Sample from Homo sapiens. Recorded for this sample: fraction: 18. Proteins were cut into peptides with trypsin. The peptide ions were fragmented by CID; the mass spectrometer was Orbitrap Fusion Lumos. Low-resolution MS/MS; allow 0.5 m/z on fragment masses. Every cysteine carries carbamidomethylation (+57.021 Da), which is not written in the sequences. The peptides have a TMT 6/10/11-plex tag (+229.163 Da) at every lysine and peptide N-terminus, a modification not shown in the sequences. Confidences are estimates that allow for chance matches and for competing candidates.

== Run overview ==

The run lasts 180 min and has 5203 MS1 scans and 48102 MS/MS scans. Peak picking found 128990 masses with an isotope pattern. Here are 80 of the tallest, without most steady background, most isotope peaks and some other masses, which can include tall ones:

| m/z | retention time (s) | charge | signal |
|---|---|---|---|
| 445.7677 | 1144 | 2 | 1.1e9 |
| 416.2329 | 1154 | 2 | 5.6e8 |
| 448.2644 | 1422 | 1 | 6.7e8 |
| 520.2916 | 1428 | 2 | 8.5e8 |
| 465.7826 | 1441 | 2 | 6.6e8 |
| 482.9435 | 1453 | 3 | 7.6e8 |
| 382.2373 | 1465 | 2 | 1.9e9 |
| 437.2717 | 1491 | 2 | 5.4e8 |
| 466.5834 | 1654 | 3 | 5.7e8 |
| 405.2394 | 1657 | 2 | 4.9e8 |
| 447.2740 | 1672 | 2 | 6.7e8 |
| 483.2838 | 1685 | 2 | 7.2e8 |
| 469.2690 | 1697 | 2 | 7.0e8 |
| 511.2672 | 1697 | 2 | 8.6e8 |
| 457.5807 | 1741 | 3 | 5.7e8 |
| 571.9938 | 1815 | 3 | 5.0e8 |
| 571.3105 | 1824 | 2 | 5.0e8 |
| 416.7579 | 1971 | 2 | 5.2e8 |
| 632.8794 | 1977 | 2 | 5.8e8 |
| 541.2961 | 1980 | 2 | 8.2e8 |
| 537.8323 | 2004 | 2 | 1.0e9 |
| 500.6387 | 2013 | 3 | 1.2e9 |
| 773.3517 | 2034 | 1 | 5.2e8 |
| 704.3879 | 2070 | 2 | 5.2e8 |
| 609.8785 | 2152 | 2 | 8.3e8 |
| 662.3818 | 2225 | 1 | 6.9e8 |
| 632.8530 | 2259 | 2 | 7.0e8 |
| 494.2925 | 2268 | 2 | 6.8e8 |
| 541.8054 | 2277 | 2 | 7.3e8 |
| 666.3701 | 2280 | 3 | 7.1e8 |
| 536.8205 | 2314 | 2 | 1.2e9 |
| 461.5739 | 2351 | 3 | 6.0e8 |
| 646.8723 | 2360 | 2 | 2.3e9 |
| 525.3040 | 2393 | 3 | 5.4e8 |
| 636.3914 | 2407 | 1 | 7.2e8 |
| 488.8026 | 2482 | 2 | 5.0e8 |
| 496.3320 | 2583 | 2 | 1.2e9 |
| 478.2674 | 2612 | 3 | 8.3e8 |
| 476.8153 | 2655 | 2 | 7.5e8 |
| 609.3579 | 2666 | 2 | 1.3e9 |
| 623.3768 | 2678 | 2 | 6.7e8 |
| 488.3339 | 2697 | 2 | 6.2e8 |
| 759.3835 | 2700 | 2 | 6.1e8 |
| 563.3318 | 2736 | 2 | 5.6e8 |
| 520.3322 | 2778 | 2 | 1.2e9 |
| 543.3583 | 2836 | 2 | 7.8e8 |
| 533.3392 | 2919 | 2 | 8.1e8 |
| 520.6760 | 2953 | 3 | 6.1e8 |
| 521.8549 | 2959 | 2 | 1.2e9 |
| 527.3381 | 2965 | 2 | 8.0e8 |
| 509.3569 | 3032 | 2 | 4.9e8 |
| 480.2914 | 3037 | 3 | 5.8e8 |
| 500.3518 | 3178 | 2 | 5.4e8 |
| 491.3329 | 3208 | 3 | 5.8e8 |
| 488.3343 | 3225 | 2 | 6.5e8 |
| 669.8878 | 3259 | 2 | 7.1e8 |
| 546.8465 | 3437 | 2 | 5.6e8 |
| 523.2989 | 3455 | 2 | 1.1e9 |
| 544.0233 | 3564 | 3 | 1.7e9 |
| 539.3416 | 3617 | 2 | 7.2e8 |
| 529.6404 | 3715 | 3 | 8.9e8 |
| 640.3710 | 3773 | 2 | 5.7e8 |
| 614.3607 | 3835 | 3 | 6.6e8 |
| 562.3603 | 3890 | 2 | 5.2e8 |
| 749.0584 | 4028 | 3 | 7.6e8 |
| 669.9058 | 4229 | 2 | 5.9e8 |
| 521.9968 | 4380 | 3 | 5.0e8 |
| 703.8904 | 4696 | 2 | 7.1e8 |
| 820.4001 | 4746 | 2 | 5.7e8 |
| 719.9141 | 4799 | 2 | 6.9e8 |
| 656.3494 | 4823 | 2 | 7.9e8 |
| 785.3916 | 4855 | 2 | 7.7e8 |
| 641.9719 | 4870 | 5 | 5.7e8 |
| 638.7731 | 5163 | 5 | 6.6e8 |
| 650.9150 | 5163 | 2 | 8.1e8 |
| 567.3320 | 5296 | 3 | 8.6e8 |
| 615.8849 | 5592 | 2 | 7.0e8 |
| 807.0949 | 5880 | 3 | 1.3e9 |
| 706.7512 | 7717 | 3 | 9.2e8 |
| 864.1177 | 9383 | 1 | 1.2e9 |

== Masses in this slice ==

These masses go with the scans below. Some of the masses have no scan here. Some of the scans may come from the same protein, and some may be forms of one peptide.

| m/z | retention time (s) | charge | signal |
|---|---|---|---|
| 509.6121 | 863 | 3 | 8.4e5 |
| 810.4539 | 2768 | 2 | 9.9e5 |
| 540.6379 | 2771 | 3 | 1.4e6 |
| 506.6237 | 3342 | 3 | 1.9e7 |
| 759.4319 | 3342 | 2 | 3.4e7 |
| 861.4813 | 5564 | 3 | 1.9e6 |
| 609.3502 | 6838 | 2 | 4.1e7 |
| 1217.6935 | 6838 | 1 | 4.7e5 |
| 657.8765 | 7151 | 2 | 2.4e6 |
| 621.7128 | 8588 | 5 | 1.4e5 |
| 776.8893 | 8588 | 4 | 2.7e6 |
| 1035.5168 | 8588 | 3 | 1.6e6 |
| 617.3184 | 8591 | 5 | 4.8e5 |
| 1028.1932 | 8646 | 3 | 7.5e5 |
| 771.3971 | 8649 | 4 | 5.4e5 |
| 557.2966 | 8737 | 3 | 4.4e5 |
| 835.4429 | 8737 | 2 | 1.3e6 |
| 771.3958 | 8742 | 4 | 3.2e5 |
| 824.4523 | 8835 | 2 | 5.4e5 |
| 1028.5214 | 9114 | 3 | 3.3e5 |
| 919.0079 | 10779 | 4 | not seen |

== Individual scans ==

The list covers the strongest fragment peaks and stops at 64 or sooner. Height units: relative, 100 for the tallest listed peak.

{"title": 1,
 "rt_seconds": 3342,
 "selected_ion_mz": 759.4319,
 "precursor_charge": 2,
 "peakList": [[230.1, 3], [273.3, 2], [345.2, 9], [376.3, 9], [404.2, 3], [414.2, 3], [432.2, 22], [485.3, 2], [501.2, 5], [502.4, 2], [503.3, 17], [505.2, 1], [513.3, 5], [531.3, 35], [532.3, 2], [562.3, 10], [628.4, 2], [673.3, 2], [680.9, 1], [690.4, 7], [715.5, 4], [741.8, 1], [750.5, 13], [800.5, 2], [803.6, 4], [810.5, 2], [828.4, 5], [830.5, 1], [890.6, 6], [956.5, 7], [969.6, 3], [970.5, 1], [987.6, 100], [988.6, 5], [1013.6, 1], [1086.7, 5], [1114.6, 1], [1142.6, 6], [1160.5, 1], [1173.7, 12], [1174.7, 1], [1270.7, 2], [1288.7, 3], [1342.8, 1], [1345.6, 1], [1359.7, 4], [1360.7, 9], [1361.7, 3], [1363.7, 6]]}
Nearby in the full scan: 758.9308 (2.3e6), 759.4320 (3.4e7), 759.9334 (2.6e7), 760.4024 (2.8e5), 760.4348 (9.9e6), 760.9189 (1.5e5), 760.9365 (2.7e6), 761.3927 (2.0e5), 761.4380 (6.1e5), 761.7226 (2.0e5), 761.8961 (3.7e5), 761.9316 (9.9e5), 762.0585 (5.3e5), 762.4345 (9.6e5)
Candidate peptides:
1) DSVPSLQGEK, probability 0.99
Source protein: Protein max (MAX, P61244)
Labelled peaks:
  376.3 y1 +K
  562.3 y3 +GE
  690.4 y4 +Q
  803.6 y5 +L
  890.6 y6 +S
  987.6 y7 +P
  1086.7 y8 +V
  1173.7 y9 +S
  345.2 b1 +D
  432.2 b2 +S
  531.3 b3 +V
  715.5 b5 +PS
  828.4 b6 +L
  956.5 b7 +Q
  1013.6 b8 +G
  1142.6 b9 +E
  673.3 y4-NH3
  969.6 y7-H2O
  485.3 y7-H2O^2
  414.2 b2-H2O
  513.3 b3-H2O
  810.5 b6-H2O
  404.2 a2
  503.3 a3
  800.5 a6
  750.5 precursor-H2O^2
  532.3 b3 iso1
  988.6 y7 iso1
  1174.7 y9 iso1

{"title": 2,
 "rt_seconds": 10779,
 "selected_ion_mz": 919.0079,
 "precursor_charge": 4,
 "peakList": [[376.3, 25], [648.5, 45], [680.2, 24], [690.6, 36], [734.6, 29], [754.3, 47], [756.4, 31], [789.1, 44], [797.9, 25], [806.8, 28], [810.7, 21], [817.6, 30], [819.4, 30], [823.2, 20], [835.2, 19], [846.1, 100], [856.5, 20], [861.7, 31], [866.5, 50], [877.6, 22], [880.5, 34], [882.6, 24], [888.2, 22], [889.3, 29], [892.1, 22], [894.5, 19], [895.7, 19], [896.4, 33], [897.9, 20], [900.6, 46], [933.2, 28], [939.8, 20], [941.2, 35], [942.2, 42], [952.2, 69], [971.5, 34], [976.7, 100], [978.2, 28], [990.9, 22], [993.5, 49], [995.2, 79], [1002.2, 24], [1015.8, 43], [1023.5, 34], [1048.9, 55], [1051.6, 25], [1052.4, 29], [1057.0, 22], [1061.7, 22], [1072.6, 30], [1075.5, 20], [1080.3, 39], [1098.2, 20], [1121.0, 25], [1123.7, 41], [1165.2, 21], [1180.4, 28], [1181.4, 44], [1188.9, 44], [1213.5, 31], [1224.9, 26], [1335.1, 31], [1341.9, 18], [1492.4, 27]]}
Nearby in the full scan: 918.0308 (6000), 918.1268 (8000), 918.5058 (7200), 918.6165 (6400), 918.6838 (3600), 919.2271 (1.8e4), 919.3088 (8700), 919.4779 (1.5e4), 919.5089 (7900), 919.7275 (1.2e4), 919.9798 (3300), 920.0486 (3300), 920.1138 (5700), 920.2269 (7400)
Candidate peptides: not identified

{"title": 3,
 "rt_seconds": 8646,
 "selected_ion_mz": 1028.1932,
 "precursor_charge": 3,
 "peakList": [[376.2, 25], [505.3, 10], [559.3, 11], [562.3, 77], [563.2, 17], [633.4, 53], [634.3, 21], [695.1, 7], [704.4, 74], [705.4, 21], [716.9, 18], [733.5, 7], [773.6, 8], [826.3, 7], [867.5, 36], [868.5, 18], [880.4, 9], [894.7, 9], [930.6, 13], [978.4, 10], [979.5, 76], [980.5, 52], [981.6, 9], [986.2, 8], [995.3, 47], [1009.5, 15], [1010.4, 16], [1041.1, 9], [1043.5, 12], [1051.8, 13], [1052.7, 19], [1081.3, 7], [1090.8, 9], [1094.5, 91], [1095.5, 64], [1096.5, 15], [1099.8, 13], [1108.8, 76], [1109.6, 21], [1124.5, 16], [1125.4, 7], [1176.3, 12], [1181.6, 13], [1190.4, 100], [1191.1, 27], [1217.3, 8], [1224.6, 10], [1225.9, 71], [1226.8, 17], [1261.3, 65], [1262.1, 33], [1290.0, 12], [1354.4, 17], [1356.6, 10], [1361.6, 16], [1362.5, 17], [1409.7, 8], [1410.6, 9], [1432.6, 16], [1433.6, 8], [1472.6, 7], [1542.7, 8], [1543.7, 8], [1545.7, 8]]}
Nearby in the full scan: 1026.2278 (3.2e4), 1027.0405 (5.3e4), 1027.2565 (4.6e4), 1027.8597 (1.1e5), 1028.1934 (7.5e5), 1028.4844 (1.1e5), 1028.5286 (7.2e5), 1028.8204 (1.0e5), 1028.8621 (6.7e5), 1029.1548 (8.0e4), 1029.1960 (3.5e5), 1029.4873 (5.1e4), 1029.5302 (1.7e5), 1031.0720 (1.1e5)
Candidate peptides:
1) DDVSSFVDPGLALQDAQDLYAAGEK, probability 0.99
Source protein: Annexin A8 (ANXA8, P13928)
Labelled peaks:
  376.2 y1 +K
  505.3 y2 +E
  562.3 y3 +G
  633.4 y4 +A
  704.4 y5 +A
  867.5 y6 +Y
  980.5 y7 +L
  1095.5 y8 +D
  1409.7 y11 +DAQ
  826.3 y13^2 +LQ
  995.3 y17^2
  1052.7 y18^2 +D
  559.3 b3 +DDV
  733.5 b5 +SS
  880.4 b6 +F
  979.5 b7 +V
  1094.5 b8 +D
  1361.6 b11 +PGL
  1432.6 b12 +A
  716.9 b12^2
  1545.7 b13 +L
  773.6 b13^2
  930.6 b16^2 +QDA
  1108.8 b19^2 +QDL
  1190.4 b20^2 +Y
  1225.9 b21^2 +A
  1261.3 b22^2 +A
  1290.0 b23^2 +G
  1354.4 b24^2 +E
  1099.8 b19-H2O^2
  563.2 y3 iso1
  634.3 y4 iso1
  705.4 y5 iso1
  868.5 y6 iso1
  981.6 y7 iso1
  1096.5 y8 iso1
  1362.5 b11 iso1
  1433.6 b12 iso1

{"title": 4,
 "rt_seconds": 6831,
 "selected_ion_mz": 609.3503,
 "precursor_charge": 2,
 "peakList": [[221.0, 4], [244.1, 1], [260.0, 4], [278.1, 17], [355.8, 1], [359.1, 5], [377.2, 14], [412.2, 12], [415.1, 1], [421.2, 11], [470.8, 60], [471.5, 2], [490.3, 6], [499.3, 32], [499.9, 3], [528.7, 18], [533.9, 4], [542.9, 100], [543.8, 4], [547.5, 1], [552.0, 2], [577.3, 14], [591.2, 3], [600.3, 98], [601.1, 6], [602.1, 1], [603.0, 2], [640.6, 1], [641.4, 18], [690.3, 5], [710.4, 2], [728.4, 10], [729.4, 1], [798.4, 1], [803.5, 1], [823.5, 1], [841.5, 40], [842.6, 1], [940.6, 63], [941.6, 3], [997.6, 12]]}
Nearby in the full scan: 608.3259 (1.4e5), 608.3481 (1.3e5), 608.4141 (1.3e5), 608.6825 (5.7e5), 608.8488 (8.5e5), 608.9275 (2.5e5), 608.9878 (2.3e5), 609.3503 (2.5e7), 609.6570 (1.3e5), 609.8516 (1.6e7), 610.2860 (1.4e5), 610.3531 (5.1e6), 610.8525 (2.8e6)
Candidate peptides:
1) NALLSLVGSD, probability 0.99
Source protein: Annexin A8 (ANXA8, P13928) (or a close relative)
Labelled peaks:
  221.0 y2 +SD
  278.1 y3 +G
  377.2 y4 +V
  490.3 y5 +L
  577.3 y6 +S
  690.3 y7 +L
  641.4 b4
  728.4 b5 +S
  841.5 b6 +L
  940.6 b7 +V
  997.6 b8 +G
  260.0 y3-H2O
  359.1 y4-H2O
  710.4 b5-H2O
  823.5 b6-H2O
  600.3 precursor-H2O^2
  729.4 b5 iso1
  842.6 b6 iso1
  941.6 b7 iso1

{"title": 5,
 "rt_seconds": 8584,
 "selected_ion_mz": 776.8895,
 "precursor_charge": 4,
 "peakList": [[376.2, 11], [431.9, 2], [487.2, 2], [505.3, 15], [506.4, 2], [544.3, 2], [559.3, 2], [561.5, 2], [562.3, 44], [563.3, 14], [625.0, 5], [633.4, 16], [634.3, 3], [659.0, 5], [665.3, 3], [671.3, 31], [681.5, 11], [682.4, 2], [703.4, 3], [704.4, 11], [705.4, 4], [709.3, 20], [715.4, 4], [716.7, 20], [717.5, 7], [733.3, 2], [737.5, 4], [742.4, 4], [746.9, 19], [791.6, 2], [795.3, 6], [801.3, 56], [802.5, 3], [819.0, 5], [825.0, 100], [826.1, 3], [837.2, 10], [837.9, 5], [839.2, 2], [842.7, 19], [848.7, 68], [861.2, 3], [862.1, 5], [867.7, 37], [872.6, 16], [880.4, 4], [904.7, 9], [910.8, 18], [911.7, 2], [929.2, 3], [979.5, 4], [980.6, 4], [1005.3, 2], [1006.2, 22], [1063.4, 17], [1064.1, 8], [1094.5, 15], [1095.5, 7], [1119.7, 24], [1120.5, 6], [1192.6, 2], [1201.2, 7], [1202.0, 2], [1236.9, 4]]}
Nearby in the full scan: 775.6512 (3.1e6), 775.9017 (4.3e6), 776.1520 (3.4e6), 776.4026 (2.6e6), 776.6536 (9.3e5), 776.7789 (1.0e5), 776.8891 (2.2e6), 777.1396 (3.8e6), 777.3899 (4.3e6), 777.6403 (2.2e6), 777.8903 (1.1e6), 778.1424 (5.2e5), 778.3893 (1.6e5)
Relative to scan 3, the neutral mass is about 21.97 Da heavier. The peaks in common include that scan's b6, b7, b8, y1, y2, y3, y4 and y5. Shifted by that mass, divided by the ion's charge: that scan's b19^2 to 1119.7, b20^2 to 1201.2, y13^2 to 837.2, y17^2 to 1006.2.
Candidate peptides:
1) DDVSSFVDPGLALQDAQDLYAAGEK plus a sodium ion in place of a proton (+21.982 Da), site not determined, probability 0.90
Source protein: Annexin A8 (ANXA8, P13928)
Labelled peaks:
  376.2 y1 +K
  505.3 y2 +E
  562.3 y3 +G
  633.4 y4 +A
  704.4 y5 +A
  837.2 y13^2
  872.6 y14^2 +A
  929.2 y15^2 +L
  1006.2 y17^2 +PG
  559.3 b3 +DDV
  733.3 b5 +SS
  880.4 b6 +F
  979.5 b7 +V
  1094.5 b8 +D
  681.5 b11^2 +PGL
  1119.7 b19^2
  1201.2 b20^2 +Y
  544.3 y3-H2O
  715.4 b5-H2O
  716.7 b12^2 or y11^2
  867.7 y6 or b23^3
  1063.4 b18^2 or y18^2
  506.4 y2 iso1
  563.3 y3 iso1
  634.3 y4 iso1
  705.4 y5 iso1

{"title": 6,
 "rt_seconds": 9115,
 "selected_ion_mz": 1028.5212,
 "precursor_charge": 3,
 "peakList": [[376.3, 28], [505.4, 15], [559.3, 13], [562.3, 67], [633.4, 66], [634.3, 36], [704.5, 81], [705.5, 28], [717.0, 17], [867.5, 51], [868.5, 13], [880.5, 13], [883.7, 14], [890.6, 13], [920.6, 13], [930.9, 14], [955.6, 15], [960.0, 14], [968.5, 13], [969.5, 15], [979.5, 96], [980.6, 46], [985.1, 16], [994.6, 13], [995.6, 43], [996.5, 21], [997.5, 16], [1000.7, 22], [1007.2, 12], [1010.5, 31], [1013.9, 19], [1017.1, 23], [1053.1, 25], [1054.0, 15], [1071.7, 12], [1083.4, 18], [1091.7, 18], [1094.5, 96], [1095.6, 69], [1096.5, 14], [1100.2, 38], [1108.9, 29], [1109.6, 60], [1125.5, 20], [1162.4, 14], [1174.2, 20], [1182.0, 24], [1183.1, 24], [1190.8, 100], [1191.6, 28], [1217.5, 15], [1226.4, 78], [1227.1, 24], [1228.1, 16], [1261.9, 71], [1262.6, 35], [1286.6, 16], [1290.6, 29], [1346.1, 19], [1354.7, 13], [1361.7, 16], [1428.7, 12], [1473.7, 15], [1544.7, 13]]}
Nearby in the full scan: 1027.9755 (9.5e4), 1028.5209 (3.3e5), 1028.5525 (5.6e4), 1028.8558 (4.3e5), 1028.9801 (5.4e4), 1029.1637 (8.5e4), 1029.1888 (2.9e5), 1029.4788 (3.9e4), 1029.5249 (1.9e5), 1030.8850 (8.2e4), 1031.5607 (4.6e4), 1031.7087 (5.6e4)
Compared with scan 3, the neutral mass is about 0.98 Da heavier. The peaks in common include scan 3's y2, y3, y4, y5, y6, y7, y8 and y17^2.
Candidate peptides:
1) DDVSSFVDPGLALQ[Deamidated]DAQDLYAAGEK, probability 0.80
2) DDVSSFVDPGLALQDAQ[Deamidated]DLYAAGEK, probability 0.15
Source protein: Annexin A8 (ANXA8, P13928)
Labelled peaks (top candidate):
  376.3 y1 +K
  505.4 y2 +E
  562.3 y3 +G
  633.4 y4 +A
  704.5 y5 +A
  867.5 y6 +Y
  980.6 y7 +L
  1095.6 y8 +D
  995.6 y17^2
  559.3 b3 +DDV
  880.5 b6 +SSF
  979.5 b7 +V
  1094.5 b8 +D
  1361.7 b11 +PGL
  717.0 b12^2 +A
  930.9 b16^2
  1190.8 b20^2
  1226.4 b21^2 +A
  1261.9 b22^2 +A
  1290.6 b23^2 +G
  1354.7 b24^2 +E
  1100.2 b19-H2O^2
  634.3 y4 iso1
  705.5 y5 iso1
  868.5 y6 iso1
  1096.5 y8 iso1

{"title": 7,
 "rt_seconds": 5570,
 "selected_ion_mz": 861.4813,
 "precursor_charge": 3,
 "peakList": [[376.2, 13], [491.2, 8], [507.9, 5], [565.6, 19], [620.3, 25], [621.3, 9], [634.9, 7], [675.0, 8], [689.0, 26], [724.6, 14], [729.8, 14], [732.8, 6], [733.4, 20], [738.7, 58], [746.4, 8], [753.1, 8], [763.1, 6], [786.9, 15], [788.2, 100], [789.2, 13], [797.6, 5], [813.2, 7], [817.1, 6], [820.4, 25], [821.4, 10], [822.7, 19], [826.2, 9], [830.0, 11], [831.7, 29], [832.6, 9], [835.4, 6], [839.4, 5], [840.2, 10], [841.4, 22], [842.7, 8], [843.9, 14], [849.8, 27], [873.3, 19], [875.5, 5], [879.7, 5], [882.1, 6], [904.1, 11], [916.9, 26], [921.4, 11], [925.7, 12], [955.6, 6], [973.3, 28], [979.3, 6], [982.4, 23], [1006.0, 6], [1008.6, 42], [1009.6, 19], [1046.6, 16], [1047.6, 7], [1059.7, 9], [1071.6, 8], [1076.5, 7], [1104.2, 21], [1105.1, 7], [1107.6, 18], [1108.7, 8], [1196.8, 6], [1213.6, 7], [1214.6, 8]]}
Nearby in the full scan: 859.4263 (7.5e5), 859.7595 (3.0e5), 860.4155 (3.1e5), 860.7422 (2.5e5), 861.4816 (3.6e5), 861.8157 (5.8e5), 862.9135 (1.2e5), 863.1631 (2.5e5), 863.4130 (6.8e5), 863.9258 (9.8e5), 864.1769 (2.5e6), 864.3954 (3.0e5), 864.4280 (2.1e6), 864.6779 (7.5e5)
Candidate peptides:
1) KNLLSDCSVVSTSLEDK, probability 0.99
Source protein: Kinesin-like protein KIF20A (KIF20A, O95235)
Labelled peaks:
  376.2 y1 +K
  491.2 y2 +D
  620.3 y3 +E
  733.4 y4 +L
  820.4 y5 +S
  921.4 y6 +T
  1008.6 y7 +S
  1107.6 y8 +V
  507.9 b5^2
  689.0 b8^2 +DCS
  738.7 b9^2 +V
  788.2 b10^2 +V
  831.7 b11^2 +S
  882.1 b12^2 +T
  925.7 b13^2 +S
  1046.6 b15^2 +LE
  1104.2 b16^2 +D
  797.6 b3-NH3
  973.3 b14-H2O^2
  621.3 y3 iso1
  821.4 y5 iso1
  1009.6 y7 iso1
  1108.7 y8 iso1

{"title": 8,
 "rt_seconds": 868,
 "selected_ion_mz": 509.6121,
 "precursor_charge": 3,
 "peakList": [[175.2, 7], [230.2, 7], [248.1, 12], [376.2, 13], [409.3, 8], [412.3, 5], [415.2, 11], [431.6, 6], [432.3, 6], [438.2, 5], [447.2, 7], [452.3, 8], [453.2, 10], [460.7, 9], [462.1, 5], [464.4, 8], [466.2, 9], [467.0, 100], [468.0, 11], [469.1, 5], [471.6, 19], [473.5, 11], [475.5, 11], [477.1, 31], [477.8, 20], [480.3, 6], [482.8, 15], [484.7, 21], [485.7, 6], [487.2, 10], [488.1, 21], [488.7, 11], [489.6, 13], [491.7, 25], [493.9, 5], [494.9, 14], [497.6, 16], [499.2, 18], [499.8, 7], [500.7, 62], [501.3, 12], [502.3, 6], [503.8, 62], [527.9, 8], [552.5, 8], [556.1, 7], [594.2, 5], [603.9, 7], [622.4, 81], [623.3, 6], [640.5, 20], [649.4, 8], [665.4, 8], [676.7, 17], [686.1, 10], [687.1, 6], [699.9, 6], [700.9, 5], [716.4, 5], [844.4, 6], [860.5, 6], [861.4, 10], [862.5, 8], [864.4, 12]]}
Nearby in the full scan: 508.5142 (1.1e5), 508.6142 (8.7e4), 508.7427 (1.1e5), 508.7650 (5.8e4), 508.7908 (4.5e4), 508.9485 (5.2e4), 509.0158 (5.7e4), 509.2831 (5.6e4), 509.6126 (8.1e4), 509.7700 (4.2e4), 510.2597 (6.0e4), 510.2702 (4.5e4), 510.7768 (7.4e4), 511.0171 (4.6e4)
Candidate peptides: no confident match

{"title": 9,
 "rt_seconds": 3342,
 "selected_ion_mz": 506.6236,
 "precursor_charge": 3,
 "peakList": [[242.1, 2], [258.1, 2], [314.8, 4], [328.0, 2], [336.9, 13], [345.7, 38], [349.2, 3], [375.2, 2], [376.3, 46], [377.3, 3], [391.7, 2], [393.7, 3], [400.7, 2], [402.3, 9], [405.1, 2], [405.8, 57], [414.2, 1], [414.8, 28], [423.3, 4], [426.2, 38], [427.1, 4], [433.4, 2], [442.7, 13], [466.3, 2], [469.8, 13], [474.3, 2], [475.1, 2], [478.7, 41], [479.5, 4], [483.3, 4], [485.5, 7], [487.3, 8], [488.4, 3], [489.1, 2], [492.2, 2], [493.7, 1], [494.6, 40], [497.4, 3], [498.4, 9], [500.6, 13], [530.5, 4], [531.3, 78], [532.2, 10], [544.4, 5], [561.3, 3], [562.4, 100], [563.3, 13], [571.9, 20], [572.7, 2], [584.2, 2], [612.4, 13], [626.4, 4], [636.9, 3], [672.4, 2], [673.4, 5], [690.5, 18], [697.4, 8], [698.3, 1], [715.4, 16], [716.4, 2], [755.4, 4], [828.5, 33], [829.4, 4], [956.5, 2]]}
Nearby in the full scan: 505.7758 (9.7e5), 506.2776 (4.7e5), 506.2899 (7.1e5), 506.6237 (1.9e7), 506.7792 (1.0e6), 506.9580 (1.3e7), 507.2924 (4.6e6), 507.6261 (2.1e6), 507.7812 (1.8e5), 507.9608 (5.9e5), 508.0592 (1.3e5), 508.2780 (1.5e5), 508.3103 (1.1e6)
Same neutral mass as scan 1, in a different charge state and at about the same time. Shared peaks include that scan's b3, b5, b6, y1, y3 and y4.
Candidate peptides:
1) DSVPSLQGEK, probability 0.99
Source protein: Protein max (MAX, P61244)
Labelled peaks:
  376.3 y1 +K
  562.4 y3 +GE
  690.5 y4 +Q
  345.7 y4^2
  402.3 y5^2 +L
  494.6 y7^2 +PS
  531.3 b3 +DSV
  715.4 b5 +PS
  828.5 b6 +L
  414.8 b6^2
  478.7 b7^2 +Q
  571.9 b9^2 +GE
  487.3 y2-H2O
  673.4 y4-NH3
  697.4 b5-H2O
  349.2 b5-H2O^2
  405.8 b6-H2O^2
  469.8 b7-H2O^2
  498.4 b8-H2O^2
  500.6 precursor-H2O^3
  377.3 y1 iso1
  532.2 b3 iso1
  563.3 y3 iso1
  698.3 b5-H2O iso1
  716.4 b5 iso1
  829.4 b6 iso1

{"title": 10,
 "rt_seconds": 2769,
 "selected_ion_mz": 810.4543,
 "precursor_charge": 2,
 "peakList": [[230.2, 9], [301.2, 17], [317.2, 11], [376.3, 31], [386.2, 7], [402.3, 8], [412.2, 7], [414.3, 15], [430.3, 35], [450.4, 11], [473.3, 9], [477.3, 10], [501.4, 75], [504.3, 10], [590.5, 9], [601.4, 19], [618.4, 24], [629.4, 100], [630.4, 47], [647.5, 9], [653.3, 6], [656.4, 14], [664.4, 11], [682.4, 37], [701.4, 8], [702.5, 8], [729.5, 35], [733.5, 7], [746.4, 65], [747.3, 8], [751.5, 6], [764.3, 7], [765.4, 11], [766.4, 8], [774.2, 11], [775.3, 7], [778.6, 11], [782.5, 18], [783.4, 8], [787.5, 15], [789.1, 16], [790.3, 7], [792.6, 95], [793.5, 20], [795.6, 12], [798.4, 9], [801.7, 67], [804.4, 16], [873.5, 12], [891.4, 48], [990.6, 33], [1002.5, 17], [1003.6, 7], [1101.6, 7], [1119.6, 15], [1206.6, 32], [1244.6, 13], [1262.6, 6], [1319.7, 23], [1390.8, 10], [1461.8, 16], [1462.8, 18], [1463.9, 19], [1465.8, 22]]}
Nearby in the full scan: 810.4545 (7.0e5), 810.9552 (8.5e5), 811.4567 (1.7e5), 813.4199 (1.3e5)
Candidate peptides:
1) ALSEVSGENQK, probability 0.99
Source protein: Volume-regulated anion channel subunit LRRC8E (LRRC8E, Q6NSJ5)
Labelled peaks:
  376.3 y1 +K
  504.3 y2 +Q
  618.4 y3 +N
  804.4 y5 +GE
  891.4 y6 +S
  990.6 y7 +V
  1119.6 y8 +E
  1206.6 y9 +S
  1319.7 y10 +L
  301.2 b1 +A
  414.3 b2 +L
  501.4 b3 +S
  729.5 b5 +EV
  873.5 b7 +SG
  1002.5 b8 +E
  1244.6 b10 +NQ
  601.4 y3-NH3
  787.5 y5-NH3
  1101.6 y8-H2O
  798.4 b6-H2O
  386.2 a2
  473.3 a3
  701.4 a5
  801.7 precursor-H2O^2
  1003.6 b8 iso1

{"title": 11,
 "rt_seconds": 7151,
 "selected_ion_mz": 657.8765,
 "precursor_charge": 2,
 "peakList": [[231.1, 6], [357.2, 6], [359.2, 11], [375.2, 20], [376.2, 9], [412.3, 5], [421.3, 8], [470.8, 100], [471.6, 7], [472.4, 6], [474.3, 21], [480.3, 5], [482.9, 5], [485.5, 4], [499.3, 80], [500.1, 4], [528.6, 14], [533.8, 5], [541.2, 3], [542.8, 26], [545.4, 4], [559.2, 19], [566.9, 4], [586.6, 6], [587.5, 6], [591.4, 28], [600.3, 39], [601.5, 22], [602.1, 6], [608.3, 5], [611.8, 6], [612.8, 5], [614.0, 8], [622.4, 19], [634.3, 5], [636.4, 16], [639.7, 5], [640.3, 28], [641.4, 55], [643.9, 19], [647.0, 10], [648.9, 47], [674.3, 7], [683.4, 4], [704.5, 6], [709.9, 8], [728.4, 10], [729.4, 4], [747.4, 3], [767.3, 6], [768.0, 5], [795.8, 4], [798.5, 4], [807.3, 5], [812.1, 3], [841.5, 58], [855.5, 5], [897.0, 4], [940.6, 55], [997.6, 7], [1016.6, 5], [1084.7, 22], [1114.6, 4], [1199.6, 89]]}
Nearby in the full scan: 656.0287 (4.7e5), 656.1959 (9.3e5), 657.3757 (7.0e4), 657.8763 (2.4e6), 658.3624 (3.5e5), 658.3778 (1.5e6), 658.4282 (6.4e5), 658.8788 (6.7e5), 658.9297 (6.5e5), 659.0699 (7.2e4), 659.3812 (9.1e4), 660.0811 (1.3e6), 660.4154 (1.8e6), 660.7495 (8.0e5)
Relative to scan 4, this peptide measures about 97.05 Da heavier. Recurring here: scan 4's b4, b5, b6, b7 and b8. Shifted by that mass: that scan's y3 to 375.2 (y4 here), y4 to 474.3 (y5 here), y6 to 674.3 (y7 here).
Candidate peptides:
1) NALLSLVGSDP, probability 0.99
Source protein: Annexin A8 (ANXA8, P13928) (or a close relative)
Labelled peaks:
  231.1 y2 +DP
  375.2 y4 +GS
  474.3 y5 +V
  674.3 y7 +SL
  641.4 b4
  728.4 b5 +S
  841.5 b6 +L
  940.6 b7 +V
  997.6 b8 +G
  1084.7 b9 +S
  1199.6 b10 +D
  357.2 y4-H2O
  648.9 precursor-H2O^2
  729.4 b5 iso1

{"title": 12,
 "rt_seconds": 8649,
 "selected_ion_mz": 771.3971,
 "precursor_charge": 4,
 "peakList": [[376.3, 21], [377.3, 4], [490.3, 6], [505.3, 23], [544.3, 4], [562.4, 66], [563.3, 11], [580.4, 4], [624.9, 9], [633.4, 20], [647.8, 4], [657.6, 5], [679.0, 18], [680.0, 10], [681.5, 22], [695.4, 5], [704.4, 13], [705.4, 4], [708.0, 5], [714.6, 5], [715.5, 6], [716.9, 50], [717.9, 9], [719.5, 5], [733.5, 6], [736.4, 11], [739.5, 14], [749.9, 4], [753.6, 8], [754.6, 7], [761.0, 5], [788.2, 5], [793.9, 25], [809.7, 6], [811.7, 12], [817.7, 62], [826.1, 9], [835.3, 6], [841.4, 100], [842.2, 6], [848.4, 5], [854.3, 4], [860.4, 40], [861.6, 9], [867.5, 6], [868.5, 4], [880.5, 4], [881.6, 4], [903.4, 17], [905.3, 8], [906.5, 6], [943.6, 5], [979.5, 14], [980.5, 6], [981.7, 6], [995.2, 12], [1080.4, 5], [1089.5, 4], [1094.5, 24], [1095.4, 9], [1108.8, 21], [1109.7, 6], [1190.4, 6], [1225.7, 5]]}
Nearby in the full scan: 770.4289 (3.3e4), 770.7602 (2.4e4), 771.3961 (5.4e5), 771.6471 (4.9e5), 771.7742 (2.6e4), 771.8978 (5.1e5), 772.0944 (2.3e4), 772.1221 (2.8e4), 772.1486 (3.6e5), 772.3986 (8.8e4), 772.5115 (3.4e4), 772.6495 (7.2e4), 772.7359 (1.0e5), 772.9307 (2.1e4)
Same neutral mass as scan 3, at another charge and at about the same time. Shared peaks include that scan's y1, y2, y3, y4, y5, y6, y13^2 and y17^2.
Candidate peptides:
1) DDVSSFVDPGLALQDAQDLYAAGEK, probability 0.99
Source protein: Annexin A8 (ANXA8, P13928)
Labelled peaks:
  376.3 y1 +K
  505.3 y2 +E
  562.4 y3 +G
  633.4 y4 +A
  704.4 y5 +A
  867.5 y6 +Y
  647.8 y10^2
  826.1 y13^2 +LQD
  995.2 y17^2
  733.5 b5
  880.5 b6 +F
  979.5 b7 +V
  1094.5 b8 +D
  624.9 b10^2 +PG
  681.5 b11^2 +L
  716.9 b12^2 +A
  1108.8 b19^2
  1225.7 b21^2 +YA
  544.3 y3-H2O
  708.0 b12-H2O^2
  377.3 y1 iso1
  563.3 y3 iso1
  705.4 y5 iso1
  868.5 y6 iso1
  1095.4 b8 iso1

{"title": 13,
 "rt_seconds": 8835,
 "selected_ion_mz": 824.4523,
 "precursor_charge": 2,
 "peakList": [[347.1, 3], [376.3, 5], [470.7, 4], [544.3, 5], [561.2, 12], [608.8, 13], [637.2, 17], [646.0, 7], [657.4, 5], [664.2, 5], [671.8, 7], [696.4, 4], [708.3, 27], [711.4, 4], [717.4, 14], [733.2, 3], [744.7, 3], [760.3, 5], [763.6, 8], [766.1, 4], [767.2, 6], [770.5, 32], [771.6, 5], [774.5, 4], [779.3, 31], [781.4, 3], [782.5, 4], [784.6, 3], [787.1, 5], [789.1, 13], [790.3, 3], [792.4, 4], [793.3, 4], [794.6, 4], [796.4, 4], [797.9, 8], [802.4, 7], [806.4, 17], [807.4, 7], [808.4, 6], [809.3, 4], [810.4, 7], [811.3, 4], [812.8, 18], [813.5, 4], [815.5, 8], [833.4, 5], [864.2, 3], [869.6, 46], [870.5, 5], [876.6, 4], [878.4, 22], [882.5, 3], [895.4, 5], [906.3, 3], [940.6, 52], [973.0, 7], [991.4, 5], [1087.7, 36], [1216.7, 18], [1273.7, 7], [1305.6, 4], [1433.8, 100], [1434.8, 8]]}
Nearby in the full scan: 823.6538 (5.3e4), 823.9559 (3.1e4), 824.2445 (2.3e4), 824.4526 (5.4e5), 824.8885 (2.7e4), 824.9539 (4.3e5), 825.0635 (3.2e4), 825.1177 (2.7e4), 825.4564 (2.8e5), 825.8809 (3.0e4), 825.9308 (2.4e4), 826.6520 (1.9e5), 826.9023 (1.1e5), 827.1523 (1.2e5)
Candidate peptides:
1) LGGSLIVAFEGCPV, probability 0.99
Source protein: Destrin (DSTN, P60981)
Labelled peaks:
  561.2 y5
  708.3 y6 +F
  779.3 y7 +A
  878.4 y8 +V
  991.4 y9 +I
  1305.6 y13
  544.3 b4
  657.4 b5 +L
  770.5 b6 +I
  869.6 b7 +V
  940.6 b8 +A
  1087.7 b9 +F
  1216.7 b10 +E
  1273.7 b11 +G
  1433.8 b12 +C
  815.5 precursor-H2O^2
  771.6 b6 iso1
  870.5 b7 iso1
  1434.8 b12 iso1

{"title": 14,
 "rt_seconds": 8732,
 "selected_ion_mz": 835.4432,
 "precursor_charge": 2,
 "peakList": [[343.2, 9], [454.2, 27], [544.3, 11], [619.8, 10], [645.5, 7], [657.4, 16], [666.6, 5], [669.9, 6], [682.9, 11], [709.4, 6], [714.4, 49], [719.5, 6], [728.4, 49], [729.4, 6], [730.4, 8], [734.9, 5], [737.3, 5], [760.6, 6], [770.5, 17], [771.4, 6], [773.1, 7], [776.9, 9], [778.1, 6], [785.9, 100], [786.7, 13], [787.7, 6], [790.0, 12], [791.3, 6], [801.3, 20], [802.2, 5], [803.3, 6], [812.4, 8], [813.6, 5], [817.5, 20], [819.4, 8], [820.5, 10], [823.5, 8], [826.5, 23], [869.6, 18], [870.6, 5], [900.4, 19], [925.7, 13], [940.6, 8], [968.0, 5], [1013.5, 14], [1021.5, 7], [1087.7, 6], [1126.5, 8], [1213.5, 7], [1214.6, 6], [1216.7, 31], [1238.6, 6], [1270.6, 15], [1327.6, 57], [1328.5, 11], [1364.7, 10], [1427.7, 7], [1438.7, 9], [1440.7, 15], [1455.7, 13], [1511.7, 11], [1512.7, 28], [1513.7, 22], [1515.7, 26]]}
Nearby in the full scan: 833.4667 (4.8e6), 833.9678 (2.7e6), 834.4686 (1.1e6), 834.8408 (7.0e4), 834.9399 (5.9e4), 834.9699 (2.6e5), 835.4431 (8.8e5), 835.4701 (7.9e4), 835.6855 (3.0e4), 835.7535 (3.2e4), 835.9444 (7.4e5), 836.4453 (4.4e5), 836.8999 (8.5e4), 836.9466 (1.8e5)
Compared with scan 13, this peptide measures about 21.98 Da heavier. Recurring here: that scan's b4, b5, b6, b7, b8 and b9. Shifted by that mass: scan 13's b10 to 1238.6, b12 to 1455.7, y6 to 730.4, y7 to 801.3, y8 to 900.4.
Candidate peptides:
1) LGGSLIVAFEGCPV + a sodium ion in place of a proton (+21.982 Da) (site open), probability 0.90
Source protein: Destrin (DSTN, P60981)
Labelled peaks:
  730.4 y6
  801.3 y7 +A
  900.4 y8 +V
  1013.5 y9 +I
  1126.5 y10 +L
  1213.5 y11 +S
  1270.6 y12 +G
  1327.6 y13 +G
  343.2 b1 +L
  544.3 b4 +GGS
  657.4 b5 +L
  770.5 b6 +I
  869.6 b7 +V
  940.6 b8 +A
  1087.7 b9 +F
  1238.6 b10 +E[Cation:Na]
  1455.7 b12 +GC
  1427.7 a12
  826.5 precursor-H2O^2
  771.4 b6 iso1
  802.2 y7 iso1
  870.6 b7 iso1
  1214.6 y11 iso1
  1328.5 y13 iso1

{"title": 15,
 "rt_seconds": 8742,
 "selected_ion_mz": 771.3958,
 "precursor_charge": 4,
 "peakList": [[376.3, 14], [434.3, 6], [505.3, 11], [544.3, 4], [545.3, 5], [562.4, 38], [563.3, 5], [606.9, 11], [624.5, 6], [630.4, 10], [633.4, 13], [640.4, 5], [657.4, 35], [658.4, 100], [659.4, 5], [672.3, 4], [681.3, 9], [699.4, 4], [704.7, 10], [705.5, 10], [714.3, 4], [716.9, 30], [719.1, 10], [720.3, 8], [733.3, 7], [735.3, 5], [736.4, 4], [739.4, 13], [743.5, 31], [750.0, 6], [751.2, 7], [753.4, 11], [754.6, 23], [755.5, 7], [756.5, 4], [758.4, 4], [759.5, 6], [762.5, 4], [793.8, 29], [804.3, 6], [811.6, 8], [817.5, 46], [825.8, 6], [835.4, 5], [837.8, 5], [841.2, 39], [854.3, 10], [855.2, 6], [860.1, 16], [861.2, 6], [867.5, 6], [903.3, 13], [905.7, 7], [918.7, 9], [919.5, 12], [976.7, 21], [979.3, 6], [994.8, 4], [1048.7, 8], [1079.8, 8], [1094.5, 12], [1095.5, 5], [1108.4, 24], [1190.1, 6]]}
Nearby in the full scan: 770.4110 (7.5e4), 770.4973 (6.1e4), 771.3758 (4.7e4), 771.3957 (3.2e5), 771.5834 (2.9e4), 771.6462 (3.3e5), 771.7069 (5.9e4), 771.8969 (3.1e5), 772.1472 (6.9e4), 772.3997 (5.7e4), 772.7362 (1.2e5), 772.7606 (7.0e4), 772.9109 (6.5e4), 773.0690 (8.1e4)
Same neutral mass as scan 3, in a different charge state, but 2 min later. Recurring here: scan 3's b12^2, b19^2, b20^2, y1, y2, y3, y4 and y6.
Candidate peptides:
1) DDVSSFVDPGLALQDAQDLYAAGEK, probability 0.99
Source protein: Annexin A8 (ANXA8, P13928)
Labelled peaks:
  376.3 y1 +K
  505.3 y2 +E
  562.4 y3 +G
  633.4 y4 +A
  867.5 y6 +YA
  434.3 y6^2
  733.3 b5
  979.3 b7 +FV
  1094.5 b8 +D
  681.3 b11^2 +PGL
  716.9 b12^2 +A
  1108.4 b19^2
  1190.1 b20^2 +Y
  544.3 y3-H2O
  545.3 y3-NH3
  563.3 y3 iso1

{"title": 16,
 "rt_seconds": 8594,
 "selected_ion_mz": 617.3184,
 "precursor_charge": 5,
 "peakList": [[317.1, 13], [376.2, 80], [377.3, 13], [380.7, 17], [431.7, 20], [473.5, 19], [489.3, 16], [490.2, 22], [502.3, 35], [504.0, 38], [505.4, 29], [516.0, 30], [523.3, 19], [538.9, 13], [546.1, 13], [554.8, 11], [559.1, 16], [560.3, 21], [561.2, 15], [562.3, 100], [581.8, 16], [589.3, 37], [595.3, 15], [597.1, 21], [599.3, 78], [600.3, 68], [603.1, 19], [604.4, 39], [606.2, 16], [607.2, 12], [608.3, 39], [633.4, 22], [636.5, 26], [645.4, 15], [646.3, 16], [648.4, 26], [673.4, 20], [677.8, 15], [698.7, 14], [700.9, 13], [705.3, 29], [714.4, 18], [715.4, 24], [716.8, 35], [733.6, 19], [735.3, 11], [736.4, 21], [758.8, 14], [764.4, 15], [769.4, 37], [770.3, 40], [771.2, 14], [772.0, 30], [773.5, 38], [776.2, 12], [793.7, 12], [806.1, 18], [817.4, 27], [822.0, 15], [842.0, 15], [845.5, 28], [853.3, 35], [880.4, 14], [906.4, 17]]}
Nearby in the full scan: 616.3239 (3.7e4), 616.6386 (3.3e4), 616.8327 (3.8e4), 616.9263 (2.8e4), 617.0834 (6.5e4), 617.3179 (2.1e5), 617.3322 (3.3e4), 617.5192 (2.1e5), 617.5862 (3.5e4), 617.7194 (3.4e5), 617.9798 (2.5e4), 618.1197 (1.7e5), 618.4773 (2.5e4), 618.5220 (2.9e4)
Same neutral mass as scan 15, in a different charge state, but 2 min earlier. Shared peaks include that scan's b12^2, y1, y2, y3 and y4.
Candidate peptides:
1) DDVSSFVDPGLALQDAQDLYAAGEK, probability 0.90
Source protein: Annexin A8 (ANXA8, P13928)
Labelled peaks:
  376.2 y1 +K
  505.4 y2 +E
  562.3 y3 +G
  633.4 y4 +A
  769.4 y12^2
  646.3 b4
  880.4 b6 +SF
  716.8 b12^2
  773.5 b13^2 +L
  317.1 a1 or y4^2
  377.3 y1 iso1

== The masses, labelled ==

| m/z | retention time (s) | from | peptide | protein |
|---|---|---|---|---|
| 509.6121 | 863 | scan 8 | unassigned | - |
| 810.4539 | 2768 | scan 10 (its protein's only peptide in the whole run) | ALSEVSGENQK | LRRC8E (rests on one peptide) |
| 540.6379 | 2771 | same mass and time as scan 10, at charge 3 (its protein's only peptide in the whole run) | ALSEVSGENQK | LRRC8E (rests on one peptide) |
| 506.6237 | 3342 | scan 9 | DSVPSLQGEK | MAX |
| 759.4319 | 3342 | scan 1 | DSVPSLQGEK | MAX |
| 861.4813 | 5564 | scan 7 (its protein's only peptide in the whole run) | KNLLSDCSVVSTSLEDK | KIF20A (rests on one peptide) |
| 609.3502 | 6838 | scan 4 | NALLSLVGSD | ANXA8 (or a close relative) |
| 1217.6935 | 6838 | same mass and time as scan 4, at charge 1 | NALLSLVGSD | ANXA8 (or a close relative) |
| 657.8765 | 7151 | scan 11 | NALLSLVGSDP | ANXA8 (or a close relative) |
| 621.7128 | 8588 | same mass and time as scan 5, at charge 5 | DDVSSFVDPGLALQDAQDLYAAGEK with a sodium ion in place of a proton (+21.982 Da); the site is not settled | ANXA8 |
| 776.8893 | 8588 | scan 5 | DDVSSFVDPGLALQDAQDLYAAGEK + a sodium ion in place of a proton (+21.982 Da) (site open) | ANXA8 |
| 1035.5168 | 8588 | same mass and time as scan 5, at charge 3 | DDVSSFVDPGLALQDAQDLYAAGEK plus a sodium ion in place of a proton (+21.982 Da), site not determined | ANXA8 |
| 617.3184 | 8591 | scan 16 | DDVSSFVDPGLALQDAQDLYAAGEK | ANXA8 |
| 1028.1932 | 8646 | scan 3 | DDVSSFVDPGLALQDAQDLYAAGEK | ANXA8 |
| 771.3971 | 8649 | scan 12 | DDVSSFVDPGLALQDAQDLYAAGEK | ANXA8 |
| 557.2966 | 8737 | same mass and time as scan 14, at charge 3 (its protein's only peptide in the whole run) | LGGSLIVAFEGCPV + a sodium ion in place of a proton (+21.982 Da) (site open) | DSTN (rests on one peptide) |
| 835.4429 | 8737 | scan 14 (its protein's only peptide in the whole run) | LGGSLIVAFEGCPV with a sodium ion in place of a proton (+21.982 Da) (unlocalised) | DSTN (rests on one peptide) |
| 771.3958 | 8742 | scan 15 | DDVSSFVDPGLALQDAQDLYAAGEK | ANXA8 |
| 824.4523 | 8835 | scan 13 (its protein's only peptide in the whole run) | LGGSLIVAFEGCPV | DSTN (rests on one peptide) |
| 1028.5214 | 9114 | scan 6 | DDVSSFVDPGLALQ[Deamidated]DAQDLYAAGEK (site uncertain) | ANXA8 |
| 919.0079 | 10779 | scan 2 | unassigned | - |

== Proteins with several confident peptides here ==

- Scans 3, 4, 5, 6, 11, 12, 15 and 16: 3 peptides of Annexin A8 (ANXA8, P13928). These scans cover residues 168-192 and 317-327 of its 327 residues. 2 of the peptides could also come from a close relative.